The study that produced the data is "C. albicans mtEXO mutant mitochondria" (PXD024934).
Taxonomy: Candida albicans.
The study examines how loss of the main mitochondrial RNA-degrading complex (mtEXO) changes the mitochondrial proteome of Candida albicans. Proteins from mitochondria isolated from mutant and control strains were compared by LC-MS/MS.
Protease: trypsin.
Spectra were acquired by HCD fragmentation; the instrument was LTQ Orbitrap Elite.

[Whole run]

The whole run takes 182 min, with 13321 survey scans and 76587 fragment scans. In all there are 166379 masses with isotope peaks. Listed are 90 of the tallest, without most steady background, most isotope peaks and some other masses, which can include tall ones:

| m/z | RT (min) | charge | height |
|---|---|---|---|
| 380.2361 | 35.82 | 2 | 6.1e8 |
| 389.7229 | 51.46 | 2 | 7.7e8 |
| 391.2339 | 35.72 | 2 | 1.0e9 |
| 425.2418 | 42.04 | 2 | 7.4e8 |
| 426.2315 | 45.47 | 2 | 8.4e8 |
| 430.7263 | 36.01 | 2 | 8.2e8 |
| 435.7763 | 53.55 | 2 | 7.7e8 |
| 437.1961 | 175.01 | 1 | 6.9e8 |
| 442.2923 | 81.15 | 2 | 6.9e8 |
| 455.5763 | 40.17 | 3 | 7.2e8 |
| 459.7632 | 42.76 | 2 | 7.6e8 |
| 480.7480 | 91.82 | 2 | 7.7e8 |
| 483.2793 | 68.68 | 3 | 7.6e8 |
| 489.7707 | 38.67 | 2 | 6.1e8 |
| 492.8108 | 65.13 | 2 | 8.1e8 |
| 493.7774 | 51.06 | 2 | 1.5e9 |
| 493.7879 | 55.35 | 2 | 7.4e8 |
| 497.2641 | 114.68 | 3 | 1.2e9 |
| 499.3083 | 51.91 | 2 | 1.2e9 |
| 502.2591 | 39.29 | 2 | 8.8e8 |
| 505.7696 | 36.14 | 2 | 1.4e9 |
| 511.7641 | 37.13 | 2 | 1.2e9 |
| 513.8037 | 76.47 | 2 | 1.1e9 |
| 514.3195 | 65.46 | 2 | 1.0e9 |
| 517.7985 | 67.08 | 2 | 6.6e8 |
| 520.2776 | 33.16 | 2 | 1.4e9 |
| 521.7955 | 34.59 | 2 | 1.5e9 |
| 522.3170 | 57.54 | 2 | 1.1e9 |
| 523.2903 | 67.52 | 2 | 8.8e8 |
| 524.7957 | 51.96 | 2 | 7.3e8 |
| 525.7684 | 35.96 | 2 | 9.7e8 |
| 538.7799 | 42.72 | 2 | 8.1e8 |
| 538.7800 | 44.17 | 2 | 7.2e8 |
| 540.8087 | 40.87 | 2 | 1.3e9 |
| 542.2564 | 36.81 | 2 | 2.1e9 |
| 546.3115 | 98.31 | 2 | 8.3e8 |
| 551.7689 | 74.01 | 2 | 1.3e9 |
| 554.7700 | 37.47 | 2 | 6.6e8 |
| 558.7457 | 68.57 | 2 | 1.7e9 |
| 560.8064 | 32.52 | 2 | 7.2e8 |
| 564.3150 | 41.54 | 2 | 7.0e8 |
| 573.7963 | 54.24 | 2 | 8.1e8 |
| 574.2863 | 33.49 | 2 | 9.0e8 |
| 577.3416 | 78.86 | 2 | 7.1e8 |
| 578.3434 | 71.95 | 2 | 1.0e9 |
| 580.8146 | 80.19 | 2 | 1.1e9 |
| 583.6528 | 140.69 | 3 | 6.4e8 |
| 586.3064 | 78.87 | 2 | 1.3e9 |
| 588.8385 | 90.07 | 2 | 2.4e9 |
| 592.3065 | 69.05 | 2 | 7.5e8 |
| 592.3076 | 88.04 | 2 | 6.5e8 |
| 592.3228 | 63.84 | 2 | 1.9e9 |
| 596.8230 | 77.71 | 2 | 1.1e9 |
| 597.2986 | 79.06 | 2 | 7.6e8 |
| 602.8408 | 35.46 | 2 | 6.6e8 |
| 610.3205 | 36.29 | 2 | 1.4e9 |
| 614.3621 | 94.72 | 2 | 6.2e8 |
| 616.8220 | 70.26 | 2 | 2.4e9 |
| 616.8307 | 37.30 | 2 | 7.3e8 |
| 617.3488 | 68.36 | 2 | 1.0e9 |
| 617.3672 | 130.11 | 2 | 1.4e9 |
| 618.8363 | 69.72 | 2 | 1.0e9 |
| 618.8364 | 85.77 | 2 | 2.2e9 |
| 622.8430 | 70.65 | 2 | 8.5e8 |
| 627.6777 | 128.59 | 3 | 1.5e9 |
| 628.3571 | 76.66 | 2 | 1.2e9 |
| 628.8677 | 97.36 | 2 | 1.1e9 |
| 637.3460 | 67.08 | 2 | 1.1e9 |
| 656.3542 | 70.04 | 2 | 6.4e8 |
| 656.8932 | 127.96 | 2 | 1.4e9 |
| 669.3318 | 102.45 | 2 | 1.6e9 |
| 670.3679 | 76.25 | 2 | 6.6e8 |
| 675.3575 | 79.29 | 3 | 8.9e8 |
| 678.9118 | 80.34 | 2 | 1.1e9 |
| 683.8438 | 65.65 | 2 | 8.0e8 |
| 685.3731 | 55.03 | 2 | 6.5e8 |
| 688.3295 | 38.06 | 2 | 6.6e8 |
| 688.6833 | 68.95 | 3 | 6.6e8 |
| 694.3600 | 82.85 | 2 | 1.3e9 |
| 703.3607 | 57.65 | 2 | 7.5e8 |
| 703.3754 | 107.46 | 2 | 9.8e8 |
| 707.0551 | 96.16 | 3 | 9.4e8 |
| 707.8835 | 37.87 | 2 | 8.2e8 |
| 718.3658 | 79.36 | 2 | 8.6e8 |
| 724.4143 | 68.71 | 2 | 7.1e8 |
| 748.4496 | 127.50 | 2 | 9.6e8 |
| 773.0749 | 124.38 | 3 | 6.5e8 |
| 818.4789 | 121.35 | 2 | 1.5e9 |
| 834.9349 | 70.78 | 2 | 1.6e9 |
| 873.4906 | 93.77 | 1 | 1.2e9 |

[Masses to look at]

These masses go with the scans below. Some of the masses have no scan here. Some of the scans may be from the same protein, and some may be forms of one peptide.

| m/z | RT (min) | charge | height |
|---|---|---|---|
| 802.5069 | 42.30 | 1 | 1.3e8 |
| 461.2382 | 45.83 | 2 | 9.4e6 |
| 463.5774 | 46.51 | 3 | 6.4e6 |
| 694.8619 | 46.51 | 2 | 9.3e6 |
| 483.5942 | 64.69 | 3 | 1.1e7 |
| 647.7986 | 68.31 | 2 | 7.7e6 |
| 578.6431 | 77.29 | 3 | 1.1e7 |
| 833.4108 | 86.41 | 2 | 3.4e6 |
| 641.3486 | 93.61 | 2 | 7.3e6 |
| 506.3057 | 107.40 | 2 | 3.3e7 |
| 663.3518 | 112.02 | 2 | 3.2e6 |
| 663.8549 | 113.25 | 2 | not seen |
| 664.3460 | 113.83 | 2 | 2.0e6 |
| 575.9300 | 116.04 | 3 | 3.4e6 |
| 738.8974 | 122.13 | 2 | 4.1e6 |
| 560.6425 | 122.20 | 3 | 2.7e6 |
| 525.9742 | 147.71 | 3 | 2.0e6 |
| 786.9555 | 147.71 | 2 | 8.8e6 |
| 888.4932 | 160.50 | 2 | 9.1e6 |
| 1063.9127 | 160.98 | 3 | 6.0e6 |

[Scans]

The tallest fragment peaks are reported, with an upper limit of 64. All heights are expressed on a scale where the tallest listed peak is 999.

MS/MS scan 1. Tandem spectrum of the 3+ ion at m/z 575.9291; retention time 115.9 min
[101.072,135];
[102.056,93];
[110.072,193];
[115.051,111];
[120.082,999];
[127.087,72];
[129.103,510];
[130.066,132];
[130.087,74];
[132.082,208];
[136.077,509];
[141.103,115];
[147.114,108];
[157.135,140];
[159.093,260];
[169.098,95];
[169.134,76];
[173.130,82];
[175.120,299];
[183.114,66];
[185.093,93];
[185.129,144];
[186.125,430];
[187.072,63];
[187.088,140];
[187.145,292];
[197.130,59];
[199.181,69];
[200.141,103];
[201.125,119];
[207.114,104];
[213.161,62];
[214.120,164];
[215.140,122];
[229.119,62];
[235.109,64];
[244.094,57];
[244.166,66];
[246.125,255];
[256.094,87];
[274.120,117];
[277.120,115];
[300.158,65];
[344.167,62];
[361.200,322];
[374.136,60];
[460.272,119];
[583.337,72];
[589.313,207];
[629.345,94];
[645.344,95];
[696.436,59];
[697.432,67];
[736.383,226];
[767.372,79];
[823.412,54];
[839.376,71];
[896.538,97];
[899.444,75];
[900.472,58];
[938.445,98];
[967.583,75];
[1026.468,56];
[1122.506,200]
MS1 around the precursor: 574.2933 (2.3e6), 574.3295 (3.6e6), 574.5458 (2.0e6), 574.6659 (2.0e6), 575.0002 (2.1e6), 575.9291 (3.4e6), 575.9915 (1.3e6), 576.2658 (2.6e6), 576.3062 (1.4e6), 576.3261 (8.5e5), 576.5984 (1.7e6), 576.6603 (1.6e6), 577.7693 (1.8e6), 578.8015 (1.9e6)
Labelled peaks:
120.082: immonium F
361.200: y2
175.120: y1
159.093: immonium W
246.125: a2
1122.506: y8
274.120: b2
102.056: immonium E
839.376: y6
Plausible peptides: {"SWDSKPWSFEDWR": "90%"}
From: Vacuolar protein sorting-associated protein (VPS13, A0A1D8PMH5)

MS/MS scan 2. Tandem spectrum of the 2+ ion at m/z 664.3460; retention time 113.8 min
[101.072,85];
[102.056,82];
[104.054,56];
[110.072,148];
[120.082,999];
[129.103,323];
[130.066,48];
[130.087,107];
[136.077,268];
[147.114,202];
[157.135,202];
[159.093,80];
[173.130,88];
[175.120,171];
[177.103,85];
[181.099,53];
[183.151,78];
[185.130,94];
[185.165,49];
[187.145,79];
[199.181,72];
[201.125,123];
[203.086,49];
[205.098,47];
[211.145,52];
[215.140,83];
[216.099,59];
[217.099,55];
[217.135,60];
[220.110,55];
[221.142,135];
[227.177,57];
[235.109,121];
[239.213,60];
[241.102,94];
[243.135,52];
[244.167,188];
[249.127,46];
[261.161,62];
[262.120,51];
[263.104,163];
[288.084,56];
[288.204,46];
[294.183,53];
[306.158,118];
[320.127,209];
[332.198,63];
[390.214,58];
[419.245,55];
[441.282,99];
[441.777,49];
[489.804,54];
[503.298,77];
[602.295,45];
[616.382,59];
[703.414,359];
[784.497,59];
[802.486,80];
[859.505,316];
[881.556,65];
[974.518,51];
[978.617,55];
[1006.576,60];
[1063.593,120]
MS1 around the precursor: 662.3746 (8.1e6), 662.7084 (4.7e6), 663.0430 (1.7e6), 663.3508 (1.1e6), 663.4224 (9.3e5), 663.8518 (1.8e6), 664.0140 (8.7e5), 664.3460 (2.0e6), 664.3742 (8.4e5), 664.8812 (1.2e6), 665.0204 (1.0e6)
Labelled peaks:
120.082: immonium F
703.414: y6
859.505: y8
320.127: b3
175.120: y1
263.104: b2
235.109: a2
1063.593: y10
802.486: y7
503.298: y4
1006.576: y9
616.382: y5
390.214: y3
262.120: int. GFG
Plausible peptides: {"FDGFGVSLINTR with an M+2 precursor": "90%"}
From: Vacuolar protein sorting-associated protein (VPS13, A0A1D8PMH5)

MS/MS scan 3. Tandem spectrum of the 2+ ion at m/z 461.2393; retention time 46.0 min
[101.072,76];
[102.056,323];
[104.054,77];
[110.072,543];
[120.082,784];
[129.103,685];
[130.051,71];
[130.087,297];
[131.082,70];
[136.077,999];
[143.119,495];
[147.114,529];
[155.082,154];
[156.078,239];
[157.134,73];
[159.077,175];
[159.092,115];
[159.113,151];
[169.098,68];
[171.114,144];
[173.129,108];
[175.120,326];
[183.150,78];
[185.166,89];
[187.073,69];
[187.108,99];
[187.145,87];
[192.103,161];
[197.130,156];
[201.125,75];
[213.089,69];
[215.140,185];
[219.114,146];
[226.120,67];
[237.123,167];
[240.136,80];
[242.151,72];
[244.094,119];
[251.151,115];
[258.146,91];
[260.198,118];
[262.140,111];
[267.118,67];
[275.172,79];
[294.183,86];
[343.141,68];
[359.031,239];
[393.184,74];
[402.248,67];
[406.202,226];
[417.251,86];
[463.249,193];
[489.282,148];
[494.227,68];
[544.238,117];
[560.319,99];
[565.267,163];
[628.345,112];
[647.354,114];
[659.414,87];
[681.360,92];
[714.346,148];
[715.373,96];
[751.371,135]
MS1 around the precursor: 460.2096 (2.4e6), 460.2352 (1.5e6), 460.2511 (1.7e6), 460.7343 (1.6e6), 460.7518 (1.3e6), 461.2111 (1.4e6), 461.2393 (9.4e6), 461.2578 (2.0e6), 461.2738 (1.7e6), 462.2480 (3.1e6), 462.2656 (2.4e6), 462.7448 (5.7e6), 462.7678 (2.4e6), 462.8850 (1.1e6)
Labelled peaks:
129.103: y1-H2O
147.114: y1
143.119: a2
130.087: y1-NH3
565.267: y5
171.114: b2
751.371: y7
262.140: y2
258.146: b3
240.136: b3-H2O
104.054: immonium M
393.184: y3
494.227: y4
Plausible peptides: {"GLSVATMDK": "99%"}
From: Vacuolar protein sorting-associated protein (VPS13, A0A1D8PMH5)

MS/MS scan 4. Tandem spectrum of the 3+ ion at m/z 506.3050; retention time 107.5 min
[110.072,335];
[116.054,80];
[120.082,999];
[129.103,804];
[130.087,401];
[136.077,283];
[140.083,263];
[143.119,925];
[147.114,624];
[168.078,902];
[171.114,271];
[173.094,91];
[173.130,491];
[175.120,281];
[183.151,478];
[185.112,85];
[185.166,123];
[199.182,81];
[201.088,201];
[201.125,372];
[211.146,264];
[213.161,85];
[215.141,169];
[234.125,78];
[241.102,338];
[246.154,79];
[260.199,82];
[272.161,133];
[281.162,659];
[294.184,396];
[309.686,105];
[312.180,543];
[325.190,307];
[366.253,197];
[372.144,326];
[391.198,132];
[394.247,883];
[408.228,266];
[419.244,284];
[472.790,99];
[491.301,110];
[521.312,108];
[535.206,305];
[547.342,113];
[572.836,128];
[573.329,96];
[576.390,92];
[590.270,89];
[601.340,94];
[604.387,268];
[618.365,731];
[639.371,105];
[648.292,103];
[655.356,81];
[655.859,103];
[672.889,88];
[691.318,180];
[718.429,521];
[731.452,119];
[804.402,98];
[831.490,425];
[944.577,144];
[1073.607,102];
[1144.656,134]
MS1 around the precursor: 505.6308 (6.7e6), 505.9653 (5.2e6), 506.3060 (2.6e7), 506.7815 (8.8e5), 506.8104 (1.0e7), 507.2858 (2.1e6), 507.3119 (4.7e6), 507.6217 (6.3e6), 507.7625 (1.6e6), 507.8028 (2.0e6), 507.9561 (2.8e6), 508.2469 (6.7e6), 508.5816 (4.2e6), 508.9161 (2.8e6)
Labelled peaks:
120.082: immonium F
143.119: a2
831.490: y7
419.244: y3
175.120: y1
171.114: b2
944.577: y8
1144.656: y10
272.161: int. SLA
572.836: y10(2+)
547.342: y4
1073.607: y9
472.790: y8(2+)
672.889: y12(2+)
Plausible peptides: {"AVSLAEIGNLKPFR with an M+2 precursor": "85%", "other": "15%"}
From: Vacuolar protein sorting-associated protein (VPS13, A0A1D8PMH5)

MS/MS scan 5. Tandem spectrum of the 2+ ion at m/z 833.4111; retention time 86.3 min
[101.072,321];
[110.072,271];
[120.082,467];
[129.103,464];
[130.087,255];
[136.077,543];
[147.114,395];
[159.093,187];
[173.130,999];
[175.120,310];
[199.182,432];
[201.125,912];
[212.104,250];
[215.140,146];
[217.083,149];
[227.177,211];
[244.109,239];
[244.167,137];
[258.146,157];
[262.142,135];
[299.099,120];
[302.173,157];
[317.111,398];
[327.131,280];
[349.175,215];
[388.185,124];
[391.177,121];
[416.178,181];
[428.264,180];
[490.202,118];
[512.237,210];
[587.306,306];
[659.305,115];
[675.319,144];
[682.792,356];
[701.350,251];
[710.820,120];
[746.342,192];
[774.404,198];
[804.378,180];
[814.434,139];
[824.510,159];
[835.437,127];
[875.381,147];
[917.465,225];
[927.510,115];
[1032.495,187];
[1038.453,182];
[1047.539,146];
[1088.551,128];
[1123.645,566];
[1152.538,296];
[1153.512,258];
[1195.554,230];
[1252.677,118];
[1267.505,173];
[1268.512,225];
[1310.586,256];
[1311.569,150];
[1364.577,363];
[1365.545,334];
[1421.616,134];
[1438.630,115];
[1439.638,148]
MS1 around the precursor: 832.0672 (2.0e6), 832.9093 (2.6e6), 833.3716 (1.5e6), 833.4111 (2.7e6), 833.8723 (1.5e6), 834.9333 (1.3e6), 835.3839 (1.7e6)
Labelled peaks:
136.077: immonium Y
199.182: a2
101.072: immonium Q
175.120: y1
1310.586: y10
1195.554: y9
917.465: y7
227.177: b2
1032.495: y8
804.378: y6
1439.638: y11 isotope
1421.616: y11-NH3
710.820: y11-H2O(2+)
1438.630: y11
Plausible peptides: {"IIQDYDLEEEELR with an M+1 precursor": "99%"}
From: Vacuolar protein sorting-associated protein (VPS13, A0A1D8PMH5)

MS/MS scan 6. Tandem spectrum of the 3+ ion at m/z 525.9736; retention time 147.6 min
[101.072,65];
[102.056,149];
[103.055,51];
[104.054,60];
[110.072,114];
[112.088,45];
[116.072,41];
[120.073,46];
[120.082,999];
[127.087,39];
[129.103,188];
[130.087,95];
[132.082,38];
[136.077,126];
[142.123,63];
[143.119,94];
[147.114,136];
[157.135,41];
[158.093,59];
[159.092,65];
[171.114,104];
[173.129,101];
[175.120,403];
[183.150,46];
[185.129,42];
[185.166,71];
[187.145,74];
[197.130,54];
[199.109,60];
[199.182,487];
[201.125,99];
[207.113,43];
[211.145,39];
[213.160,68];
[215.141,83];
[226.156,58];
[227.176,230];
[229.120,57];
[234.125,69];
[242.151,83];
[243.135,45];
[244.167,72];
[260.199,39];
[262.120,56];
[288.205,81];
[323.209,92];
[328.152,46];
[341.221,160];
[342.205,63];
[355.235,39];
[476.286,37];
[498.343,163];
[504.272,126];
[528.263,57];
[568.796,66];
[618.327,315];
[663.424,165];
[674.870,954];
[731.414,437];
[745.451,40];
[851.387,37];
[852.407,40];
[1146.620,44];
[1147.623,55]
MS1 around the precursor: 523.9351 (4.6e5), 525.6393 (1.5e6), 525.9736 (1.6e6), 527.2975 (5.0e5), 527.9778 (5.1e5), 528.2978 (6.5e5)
Labelled peaks: none made
Plausible peptides: unassigned

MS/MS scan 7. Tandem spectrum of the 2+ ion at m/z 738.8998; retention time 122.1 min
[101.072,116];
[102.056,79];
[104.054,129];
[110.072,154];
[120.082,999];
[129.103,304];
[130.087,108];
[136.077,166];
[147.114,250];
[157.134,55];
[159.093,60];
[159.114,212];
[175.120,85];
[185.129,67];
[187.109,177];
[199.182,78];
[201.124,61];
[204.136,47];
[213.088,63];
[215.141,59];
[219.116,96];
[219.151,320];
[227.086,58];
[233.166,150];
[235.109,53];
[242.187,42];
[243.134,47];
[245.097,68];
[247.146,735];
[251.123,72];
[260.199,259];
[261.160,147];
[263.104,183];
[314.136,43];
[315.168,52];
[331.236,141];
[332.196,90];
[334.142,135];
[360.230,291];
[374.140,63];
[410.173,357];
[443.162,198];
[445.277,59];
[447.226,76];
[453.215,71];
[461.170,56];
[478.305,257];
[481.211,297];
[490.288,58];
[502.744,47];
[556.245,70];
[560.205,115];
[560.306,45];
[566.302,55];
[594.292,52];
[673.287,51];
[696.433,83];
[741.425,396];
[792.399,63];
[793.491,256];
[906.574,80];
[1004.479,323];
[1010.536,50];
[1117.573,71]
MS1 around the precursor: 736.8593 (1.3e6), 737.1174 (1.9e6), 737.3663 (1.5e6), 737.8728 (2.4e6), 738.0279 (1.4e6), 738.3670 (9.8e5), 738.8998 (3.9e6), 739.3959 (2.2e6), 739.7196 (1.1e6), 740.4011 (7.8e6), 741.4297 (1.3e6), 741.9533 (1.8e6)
Labelled peaks:
120.082: immonium F
247.146: b2
1004.479: y9
219.151: a2
129.103: y1-H2O
360.230: b3
147.114: y1
187.109: y2-NH3
233.166: int. FL-CO
261.160: int. FL
104.054: immonium M
101.072: immonium Q
560.205: int. PDTMD
130.087: y1-NH3
332.196: y3
1117.573: y10
792.399: y7
213.088: int. PD
445.277: y4
315.168: y3-NH3
673.287: int. PDTMDI
204.136: y2
502.744: y9(2+)
560.306: y5
314.136: int. PDT
Plausible peptides: {"VFLLPDTMDIQGK": "90%"}
From: Vacuolar protein sorting-associated protein (VPS13, A0A1D8PMH5)

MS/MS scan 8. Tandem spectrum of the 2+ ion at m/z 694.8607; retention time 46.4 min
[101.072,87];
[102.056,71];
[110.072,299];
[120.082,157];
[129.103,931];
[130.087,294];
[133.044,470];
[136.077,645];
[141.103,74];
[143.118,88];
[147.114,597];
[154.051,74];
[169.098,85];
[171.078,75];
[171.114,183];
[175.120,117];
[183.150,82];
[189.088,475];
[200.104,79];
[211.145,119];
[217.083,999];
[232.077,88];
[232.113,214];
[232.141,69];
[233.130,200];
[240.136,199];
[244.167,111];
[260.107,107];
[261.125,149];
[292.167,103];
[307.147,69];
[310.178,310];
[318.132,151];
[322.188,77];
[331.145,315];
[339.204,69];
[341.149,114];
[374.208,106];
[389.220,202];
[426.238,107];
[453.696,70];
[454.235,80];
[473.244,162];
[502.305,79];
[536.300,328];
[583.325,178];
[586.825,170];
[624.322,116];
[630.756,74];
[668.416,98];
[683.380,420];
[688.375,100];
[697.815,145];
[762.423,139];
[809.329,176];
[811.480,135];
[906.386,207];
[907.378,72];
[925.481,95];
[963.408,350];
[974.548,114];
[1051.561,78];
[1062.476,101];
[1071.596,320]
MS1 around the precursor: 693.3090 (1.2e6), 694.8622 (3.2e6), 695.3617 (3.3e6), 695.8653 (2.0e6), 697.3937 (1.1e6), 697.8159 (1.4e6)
Labelled peaks:
217.083: b2
129.103: y1-H2O
136.077: immonium Y
147.114: y1
189.088: a2
683.380: y5
536.300: y8(2+)
1071.596: y8
310.178: y2
130.087: y1-NH3
389.220: int. PYK
233.130: int. PY-CO
586.825: y9(2+)
473.244: y3
318.132: b3
261.125: int. PY
762.423: int. PYKPIY
811.480: y6
211.145: int. PI
974.548: y7
374.208: int. PIY
292.167: y2-H2O
183.150: int. PI-CO
502.305: int. YKPI
102.056: immonium E
Plausible peptides: {"SETPYKPIYYK": "99%"}
From: Vacuolar protein sorting-associated protein (VPS13, A0A1D8PMH5)

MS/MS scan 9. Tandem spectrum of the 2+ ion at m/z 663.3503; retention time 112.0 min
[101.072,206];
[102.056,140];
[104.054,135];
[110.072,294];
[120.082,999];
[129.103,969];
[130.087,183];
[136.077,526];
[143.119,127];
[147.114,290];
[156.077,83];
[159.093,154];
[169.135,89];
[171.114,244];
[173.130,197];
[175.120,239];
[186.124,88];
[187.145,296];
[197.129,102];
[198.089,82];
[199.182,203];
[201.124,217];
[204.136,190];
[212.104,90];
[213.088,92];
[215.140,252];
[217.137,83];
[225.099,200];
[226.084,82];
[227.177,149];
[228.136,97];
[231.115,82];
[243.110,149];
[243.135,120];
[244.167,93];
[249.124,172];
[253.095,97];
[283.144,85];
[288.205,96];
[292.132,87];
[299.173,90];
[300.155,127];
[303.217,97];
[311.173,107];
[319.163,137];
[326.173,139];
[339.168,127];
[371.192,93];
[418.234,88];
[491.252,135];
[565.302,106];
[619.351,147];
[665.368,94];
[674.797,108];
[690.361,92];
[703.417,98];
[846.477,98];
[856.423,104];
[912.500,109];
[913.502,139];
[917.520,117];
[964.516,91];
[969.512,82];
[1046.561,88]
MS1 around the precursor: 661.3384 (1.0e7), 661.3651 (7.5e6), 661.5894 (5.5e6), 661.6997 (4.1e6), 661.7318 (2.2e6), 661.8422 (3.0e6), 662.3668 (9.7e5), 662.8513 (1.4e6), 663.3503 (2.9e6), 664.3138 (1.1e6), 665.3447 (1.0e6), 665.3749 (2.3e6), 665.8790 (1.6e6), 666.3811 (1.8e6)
Labelled peaks:
120.082: immonium F
129.103: y1-H2O
136.077: immonium Y
147.114: y1
101.072: a1
225.099: b2-H2O
204.136: y2
130.087: y1-NH3
243.110: b2
319.163: y3
339.168: b3-NH3
565.302: y5
856.423: y7
186.124: y2-H2O
418.234: y4
226.084: b2-NH3
969.512: y8
Plausible peptides: {"QNILYQFVDGK with an M+1 precursor": "99%"}
From: FAS1 domain-containing protein (CAALFM_C700260CA, A0A1D8PQJ3)

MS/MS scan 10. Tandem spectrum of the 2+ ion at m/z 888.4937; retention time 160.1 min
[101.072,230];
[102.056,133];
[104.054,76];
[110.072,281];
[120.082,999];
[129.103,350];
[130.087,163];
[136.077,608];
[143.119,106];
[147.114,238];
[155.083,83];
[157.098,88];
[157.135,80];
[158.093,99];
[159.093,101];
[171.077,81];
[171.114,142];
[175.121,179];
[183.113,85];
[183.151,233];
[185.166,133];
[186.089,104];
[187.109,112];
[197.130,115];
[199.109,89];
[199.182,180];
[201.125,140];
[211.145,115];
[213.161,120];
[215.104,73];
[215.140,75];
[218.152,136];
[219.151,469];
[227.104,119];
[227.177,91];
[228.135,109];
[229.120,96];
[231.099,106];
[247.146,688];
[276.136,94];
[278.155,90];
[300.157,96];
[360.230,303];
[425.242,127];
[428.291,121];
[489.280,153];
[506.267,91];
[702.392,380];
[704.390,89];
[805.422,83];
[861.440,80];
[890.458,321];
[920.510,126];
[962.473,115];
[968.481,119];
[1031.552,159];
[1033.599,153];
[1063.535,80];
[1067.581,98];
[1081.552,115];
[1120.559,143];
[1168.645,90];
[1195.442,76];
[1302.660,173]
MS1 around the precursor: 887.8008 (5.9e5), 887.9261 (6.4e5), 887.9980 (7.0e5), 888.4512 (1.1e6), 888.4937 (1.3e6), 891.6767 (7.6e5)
Labelled peaks:
120.082: immonium F
247.146: b2
219.151: a2
702.392: y6
129.103: y1-H2O
360.230: b3
147.114: y1
1302.660: y12
130.087: y1-NH3
1031.552: y9
102.056: immonium E
425.242: int. PVLD
506.267: y4
278.155: y2
104.054: immonium M
Plausible peptides: {"FVLIGDVSELPVLDMK with an M+1 precursor": "99%"}
From: Vacuolar protein sorting-associated protein (VPS13, A0A1D8PMH5)

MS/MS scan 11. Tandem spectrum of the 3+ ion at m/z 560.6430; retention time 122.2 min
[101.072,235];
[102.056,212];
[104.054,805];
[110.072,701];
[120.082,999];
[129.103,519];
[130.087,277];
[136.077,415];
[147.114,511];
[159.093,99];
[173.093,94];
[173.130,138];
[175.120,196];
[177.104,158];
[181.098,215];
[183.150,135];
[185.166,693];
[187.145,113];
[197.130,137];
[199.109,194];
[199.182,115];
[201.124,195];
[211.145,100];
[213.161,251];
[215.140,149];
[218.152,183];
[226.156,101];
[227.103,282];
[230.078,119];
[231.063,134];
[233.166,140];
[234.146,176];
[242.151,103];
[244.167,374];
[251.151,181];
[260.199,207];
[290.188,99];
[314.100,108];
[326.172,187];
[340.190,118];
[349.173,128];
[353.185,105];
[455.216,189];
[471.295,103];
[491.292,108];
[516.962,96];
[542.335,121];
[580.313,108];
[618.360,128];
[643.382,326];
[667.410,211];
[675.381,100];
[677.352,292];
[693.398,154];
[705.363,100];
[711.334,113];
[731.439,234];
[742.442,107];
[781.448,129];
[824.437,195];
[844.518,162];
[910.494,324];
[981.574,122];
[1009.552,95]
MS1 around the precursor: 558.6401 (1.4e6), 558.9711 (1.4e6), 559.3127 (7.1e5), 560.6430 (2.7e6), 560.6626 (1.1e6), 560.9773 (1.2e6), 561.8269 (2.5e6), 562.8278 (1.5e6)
Labelled peaks:
104.054: immonium M
110.072: immonium H
129.103: y1-H2O
147.114: y1
130.087: y1-NH3
101.072: immonium Q
731.439: y6
102.056: immonium E
260.199: y2
455.216: int. PELD
844.518: y7
981.574: y8
340.190: int. PEL
491.292: y8(2+)
705.363: int. PELDLH
516.962: y13(3+)
Plausible peptides: {"MPELDLHLTEIQLK": "90%"}
From: Vacuolar protein sorting-associated protein (VPS13, A0A1D8PMH5)
Probably co-isolated: LLHESLMLVTALNPK, 3+, precursor 560.33. Ions: y2 244.167, y4 471.295, y5 542.335, b5 580.313, y6 643.382, b6 693.398, b7 824.437

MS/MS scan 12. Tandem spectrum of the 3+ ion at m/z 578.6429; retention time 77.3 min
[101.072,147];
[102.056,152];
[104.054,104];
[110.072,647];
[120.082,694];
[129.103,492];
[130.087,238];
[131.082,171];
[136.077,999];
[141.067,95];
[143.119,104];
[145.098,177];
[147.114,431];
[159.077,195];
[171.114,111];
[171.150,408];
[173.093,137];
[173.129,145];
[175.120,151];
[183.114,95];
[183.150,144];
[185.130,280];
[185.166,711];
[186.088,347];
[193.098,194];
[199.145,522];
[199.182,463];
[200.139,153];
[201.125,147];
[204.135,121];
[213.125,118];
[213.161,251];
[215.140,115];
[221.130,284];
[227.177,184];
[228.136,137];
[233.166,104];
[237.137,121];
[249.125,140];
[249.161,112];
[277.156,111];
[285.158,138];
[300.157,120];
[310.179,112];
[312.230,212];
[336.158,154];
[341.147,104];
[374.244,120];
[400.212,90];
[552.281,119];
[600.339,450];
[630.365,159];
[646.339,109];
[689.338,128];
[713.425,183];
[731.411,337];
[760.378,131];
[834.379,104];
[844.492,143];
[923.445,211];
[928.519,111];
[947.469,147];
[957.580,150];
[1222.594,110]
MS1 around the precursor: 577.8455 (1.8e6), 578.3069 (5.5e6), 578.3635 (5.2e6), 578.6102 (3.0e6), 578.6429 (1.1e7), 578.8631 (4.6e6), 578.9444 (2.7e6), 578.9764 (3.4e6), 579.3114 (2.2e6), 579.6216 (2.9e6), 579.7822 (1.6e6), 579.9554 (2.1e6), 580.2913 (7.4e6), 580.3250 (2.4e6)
Labelled peaks:
136.077: immonium Y
185.166: a2
110.072: immonium H
129.103: y1-H2O
147.114: y1
213.161: b2
130.087: y1-NH3
923.445: y7
102.056: immonium E
101.072: immonium Q
285.158: int. VAN
760.378: y6
689.338: y5
300.157: int. LGE
552.281: y4
310.179: y2
1222.594: y10
Plausible peptides: {"LVANLGEIYAHNQYK with an M+1 precursor": "99%"}
From: Vacuolar protein sorting-associated protein (VPS13, A0A1D8PMH5)

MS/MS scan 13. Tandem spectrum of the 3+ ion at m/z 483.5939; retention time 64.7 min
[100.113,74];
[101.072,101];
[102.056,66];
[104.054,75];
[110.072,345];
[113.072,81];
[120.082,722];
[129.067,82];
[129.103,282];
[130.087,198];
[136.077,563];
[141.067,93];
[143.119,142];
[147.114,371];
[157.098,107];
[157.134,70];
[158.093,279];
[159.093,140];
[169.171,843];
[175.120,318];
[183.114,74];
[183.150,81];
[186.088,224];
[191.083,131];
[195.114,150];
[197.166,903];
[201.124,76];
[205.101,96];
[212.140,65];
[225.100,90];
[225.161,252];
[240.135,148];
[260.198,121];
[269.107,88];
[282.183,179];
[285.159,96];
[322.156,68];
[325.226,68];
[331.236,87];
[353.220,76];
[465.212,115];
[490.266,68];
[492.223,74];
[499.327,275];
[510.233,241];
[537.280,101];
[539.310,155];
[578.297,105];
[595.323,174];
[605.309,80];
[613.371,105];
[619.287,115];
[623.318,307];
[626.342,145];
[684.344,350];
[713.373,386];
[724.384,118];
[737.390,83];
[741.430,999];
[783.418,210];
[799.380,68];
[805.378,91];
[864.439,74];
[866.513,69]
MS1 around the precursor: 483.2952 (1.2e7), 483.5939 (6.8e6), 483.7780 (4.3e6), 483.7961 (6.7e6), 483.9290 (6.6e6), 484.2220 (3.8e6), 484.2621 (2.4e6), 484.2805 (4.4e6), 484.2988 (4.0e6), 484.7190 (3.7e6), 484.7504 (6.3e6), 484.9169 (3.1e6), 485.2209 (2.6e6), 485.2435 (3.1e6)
Labelled peaks:
713.373: y7
110.072: immonium H
175.120: y1
623.318: b6
158.093: y1-NH3
510.233: b5
595.323: a6
539.310: y5
626.342: y6
225.100: b2
605.309: b6-H2O
492.223: b5-H2O
Plausible peptides: {"HSLGDLISSGAVHR": "99%"}
From: FAS1 domain-containing protein (CAALFM_C700260CA, A0A1D8PQJ3)

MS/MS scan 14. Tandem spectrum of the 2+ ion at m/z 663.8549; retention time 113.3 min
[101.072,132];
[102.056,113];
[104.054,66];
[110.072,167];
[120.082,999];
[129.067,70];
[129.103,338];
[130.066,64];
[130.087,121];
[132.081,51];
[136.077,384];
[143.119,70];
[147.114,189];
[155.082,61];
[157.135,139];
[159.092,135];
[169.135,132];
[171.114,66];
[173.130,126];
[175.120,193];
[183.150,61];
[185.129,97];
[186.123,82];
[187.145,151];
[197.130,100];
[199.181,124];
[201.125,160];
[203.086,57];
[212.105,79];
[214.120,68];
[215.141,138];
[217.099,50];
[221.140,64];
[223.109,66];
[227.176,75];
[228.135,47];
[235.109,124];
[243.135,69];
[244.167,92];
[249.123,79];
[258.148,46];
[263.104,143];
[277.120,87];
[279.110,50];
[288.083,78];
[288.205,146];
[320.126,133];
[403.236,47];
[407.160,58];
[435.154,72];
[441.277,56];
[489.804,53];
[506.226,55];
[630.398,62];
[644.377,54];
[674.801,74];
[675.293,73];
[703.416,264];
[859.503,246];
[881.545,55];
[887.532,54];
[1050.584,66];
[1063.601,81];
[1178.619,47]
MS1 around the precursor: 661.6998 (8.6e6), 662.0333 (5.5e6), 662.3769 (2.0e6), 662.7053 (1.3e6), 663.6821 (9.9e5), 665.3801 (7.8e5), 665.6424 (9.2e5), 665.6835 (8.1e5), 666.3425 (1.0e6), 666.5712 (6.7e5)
Labelled peaks:
120.082: immonium F
703.416: y6
859.503: y8
175.120: y1
263.104: b2
320.126: b3
235.109: a2
1063.601: y10
1178.619: y11
Plausible peptides: {"FDGFGVSLINTR with an M+1 precursor": "99%"}
From: Vacuolar protein sorting-associated protein (VPS13, A0A1D8PMH5)

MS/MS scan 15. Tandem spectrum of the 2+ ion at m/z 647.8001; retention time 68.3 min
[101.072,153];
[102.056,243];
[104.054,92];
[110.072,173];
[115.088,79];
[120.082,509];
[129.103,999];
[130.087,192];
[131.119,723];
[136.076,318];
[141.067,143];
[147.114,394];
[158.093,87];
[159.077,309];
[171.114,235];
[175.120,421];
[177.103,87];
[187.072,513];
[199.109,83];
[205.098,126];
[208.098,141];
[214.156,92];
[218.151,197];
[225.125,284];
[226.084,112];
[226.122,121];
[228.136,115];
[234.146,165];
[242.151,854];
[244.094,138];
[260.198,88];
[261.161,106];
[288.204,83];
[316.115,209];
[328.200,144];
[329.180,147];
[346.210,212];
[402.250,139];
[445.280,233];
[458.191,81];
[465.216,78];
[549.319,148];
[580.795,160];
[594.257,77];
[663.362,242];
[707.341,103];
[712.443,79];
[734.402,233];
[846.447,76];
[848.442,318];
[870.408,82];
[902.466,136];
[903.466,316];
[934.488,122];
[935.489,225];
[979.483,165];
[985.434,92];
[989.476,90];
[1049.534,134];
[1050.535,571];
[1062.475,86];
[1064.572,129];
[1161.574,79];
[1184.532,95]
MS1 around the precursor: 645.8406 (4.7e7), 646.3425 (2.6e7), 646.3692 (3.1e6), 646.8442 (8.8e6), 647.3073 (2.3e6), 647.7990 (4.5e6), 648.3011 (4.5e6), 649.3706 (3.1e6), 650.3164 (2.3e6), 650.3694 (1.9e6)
Labelled peaks:
187.072: b2
120.082: immonium F
175.120: y1
848.442: y8
159.077: a2
102.056: immonium E
663.362: y6
734.402: y7
316.115: b3
979.483: y9
549.319: y5
328.200: y3-NH3
402.250: y4
228.136: int. GGL
104.054: immonium M
158.093: y1-NH3
288.204: y2
Plausible peptides: {"GEEMNANFGGLR": "99%"}
From: Vacuolar protein sorting-associated protein (VPS13, A0A1D8PMH5)

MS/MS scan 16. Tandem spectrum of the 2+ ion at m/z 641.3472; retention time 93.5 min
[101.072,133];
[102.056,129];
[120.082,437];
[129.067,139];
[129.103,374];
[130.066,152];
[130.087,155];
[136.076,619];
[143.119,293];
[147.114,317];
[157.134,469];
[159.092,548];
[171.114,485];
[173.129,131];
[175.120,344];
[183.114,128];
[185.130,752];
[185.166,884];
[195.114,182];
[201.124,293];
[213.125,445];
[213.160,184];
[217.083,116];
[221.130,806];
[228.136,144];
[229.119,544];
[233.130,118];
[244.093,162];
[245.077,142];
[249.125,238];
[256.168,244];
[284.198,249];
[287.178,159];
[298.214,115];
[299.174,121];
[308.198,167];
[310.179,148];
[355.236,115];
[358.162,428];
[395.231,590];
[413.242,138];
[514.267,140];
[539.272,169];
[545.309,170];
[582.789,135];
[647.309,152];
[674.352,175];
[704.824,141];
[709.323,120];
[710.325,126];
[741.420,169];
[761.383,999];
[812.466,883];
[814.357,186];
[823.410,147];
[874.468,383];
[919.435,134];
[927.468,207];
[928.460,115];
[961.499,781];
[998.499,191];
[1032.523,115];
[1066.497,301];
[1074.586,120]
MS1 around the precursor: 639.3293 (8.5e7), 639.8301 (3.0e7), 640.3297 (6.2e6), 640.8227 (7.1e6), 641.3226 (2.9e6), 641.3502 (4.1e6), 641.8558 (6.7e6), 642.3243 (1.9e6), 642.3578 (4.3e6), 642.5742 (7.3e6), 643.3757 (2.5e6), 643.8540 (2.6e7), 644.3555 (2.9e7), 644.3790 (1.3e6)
Labelled peaks:
136.076: immonium Y
171.114: b2
120.082: immonium F
129.103: y1-H2O
147.114: y1
143.119: a2
284.198: b3
927.468: y7
998.499: y8
130.087: y1-NH3
310.179: y2
101.072: immonium Q
355.236: b4
Plausible peptides: {"VALAINDFQYK": "99%"}
From: Vacuolar protein sorting-associated protein (VPS13, A0A1D8PMH5)

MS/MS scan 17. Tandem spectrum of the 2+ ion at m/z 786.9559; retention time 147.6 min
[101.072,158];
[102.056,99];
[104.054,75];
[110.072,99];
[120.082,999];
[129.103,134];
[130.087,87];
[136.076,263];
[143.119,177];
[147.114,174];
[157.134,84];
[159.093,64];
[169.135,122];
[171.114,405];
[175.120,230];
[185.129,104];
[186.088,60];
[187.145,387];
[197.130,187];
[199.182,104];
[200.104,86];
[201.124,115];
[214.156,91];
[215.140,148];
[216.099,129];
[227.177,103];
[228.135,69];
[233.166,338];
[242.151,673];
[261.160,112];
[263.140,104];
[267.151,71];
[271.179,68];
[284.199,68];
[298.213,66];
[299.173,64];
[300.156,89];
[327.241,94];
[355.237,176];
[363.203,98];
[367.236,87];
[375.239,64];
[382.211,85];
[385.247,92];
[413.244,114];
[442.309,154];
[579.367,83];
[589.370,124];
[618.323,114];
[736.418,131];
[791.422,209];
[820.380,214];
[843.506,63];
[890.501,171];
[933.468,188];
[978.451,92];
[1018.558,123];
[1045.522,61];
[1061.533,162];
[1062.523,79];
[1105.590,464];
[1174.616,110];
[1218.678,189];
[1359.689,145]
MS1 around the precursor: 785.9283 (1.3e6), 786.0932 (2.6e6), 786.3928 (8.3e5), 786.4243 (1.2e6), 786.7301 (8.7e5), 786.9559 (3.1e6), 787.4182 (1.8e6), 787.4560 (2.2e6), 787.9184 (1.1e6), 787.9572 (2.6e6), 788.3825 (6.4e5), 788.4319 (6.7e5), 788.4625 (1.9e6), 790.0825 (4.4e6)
Labelled peaks:
242.151: b3
1105.590: y10
171.114: b2
175.120: y1
1218.678: y11
143.119: a2
355.237: b4
890.501: y8
101.072: immonium Q
589.370: y5
1018.558: y9
363.203: y3
327.241: a4
385.247: int. ALLS
214.156: a3
284.199: int. VAL
298.213: int. ALL
Plausible peptides: {"AVALLSQVSDLITSR": "99%"}
From: Vacuolar protein sorting-associated protein (VPS13, A0A1D8PMH5)

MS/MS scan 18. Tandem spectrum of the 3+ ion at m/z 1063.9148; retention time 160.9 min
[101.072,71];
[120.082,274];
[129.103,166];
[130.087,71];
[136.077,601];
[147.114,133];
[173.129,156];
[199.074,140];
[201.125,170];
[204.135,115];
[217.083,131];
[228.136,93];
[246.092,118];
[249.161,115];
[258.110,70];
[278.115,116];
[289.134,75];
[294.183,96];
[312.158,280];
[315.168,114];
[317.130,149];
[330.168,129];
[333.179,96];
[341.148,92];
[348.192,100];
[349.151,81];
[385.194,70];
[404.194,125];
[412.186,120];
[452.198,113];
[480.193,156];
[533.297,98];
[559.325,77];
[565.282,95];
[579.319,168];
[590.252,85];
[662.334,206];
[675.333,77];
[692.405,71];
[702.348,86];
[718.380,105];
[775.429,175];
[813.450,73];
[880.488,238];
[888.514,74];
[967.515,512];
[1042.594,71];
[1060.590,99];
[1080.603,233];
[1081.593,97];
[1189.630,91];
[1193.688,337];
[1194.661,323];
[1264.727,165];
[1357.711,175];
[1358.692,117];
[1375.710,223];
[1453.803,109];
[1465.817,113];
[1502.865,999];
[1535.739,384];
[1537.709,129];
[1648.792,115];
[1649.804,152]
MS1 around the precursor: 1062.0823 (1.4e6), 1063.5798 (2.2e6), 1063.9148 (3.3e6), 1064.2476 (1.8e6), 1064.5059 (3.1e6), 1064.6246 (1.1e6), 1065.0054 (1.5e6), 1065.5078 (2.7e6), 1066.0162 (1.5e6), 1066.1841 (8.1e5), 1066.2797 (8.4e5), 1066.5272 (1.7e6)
Labelled peaks:
967.515: y17(2+)
120.082: immonium F
775.429: y7-H2O
129.103: a2
147.114: y1
1465.817: b14-NH3
294.183: y2
692.405: y6
130.087: y1-NH3
Plausible peptides: {"VGFSLNIIEPSVLLLADDTRENTEAVVFK": "55%", "other": "45%"}
From: Vacuolar protein sorting-associated protein (VPS13, A0A1D8PMH5), if the peptide is right
Probably co-isolated: GMGAYIC[+57.0215]GEETALIESIEGK, 2+, precursor 1064.51. Ions: y2 204.135, b3 246.092, b4 317.130, y3 333.179, b5 480.193, y5 533.297, y6 662.334, y10 1060.590, y11 1189.630

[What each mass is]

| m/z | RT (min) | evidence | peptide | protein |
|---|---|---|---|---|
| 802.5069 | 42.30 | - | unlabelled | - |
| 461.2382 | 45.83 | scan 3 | GLSVATMDK | VPS13 |
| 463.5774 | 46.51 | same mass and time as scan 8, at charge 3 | SETPYKPIYYK | VPS13 |
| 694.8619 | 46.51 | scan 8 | SETPYKPIYYK | VPS13 |
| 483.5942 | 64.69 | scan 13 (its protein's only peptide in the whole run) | HSLGDLISSGAVHR | FAS1 domain-containing protein (A0A1D8PQJ3) (rests on one peptide) |
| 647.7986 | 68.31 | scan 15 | GEEMNANFGGLR | VPS13 |
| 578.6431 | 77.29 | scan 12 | LVANLGEIYAHNQYK with an M+1 precursor | VPS13 |
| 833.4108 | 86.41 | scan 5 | IIQDYDLEEEELR with an M+1 precursor | VPS13 |
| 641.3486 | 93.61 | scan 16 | VALAINDFQYK | VPS13 |
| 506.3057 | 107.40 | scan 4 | AVSLAEIGNLKPFR with an M+2 precursor | VPS13 |
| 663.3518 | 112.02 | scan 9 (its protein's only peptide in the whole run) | QNILYQFVDGK with an M+1 precursor | FAS1 domain-containing protein (A0A1D8PQJ3) (rests on one peptide) |
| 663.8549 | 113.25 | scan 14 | FDGFGVSLINTR with an M+1 precursor | VPS13 |
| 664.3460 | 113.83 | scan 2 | FDGFGVSLINTR with an M+2 precursor | VPS13 |
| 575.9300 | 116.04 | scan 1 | SWDSKPWSFEDWR | VPS13 |
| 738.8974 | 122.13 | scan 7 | VFLLPDTMDIQGK | VPS13 |
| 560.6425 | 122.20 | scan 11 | MPELDLHLTEIQLK | VPS13 |
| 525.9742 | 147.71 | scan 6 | unlabelled | - |
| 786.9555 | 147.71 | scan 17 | AVALLSQVSDLITSR | VPS13 |
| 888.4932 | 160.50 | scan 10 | FVLIGDVSELPVLDMK with an M+1 precursor | VPS13 |
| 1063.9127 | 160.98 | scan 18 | VGFSLNIIEPSVLLLADDTRENTEAVVFK (uncertain) | VPS13, if the peptide is right |

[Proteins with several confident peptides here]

- Scans 1, 2, 3, 4, 5, 7, 8, 10, 11, 12, 14, 15, 16 and 17: 13 peptides of Vacuolar protein sorting-associated protein (VPS13, A0A1D8PMH5). These scans cover residues 93-105, 789-799, 1054-1066, 1190-1204, 1264-1277, 1694-1721, 1797-1811, 1850-1862, 2400-2410, 2441-2454, 2528-2539 and 2844-2852 of its 3083 residues. Scan 18 may belong here too.
- Scans 9 and 13: 2 peptides of FAS1 domain-containing protein (CAALFM_C700260CA, A0A1D8PQJ3). These scans cover residues 423-433 and 506-519 of its 976 residues.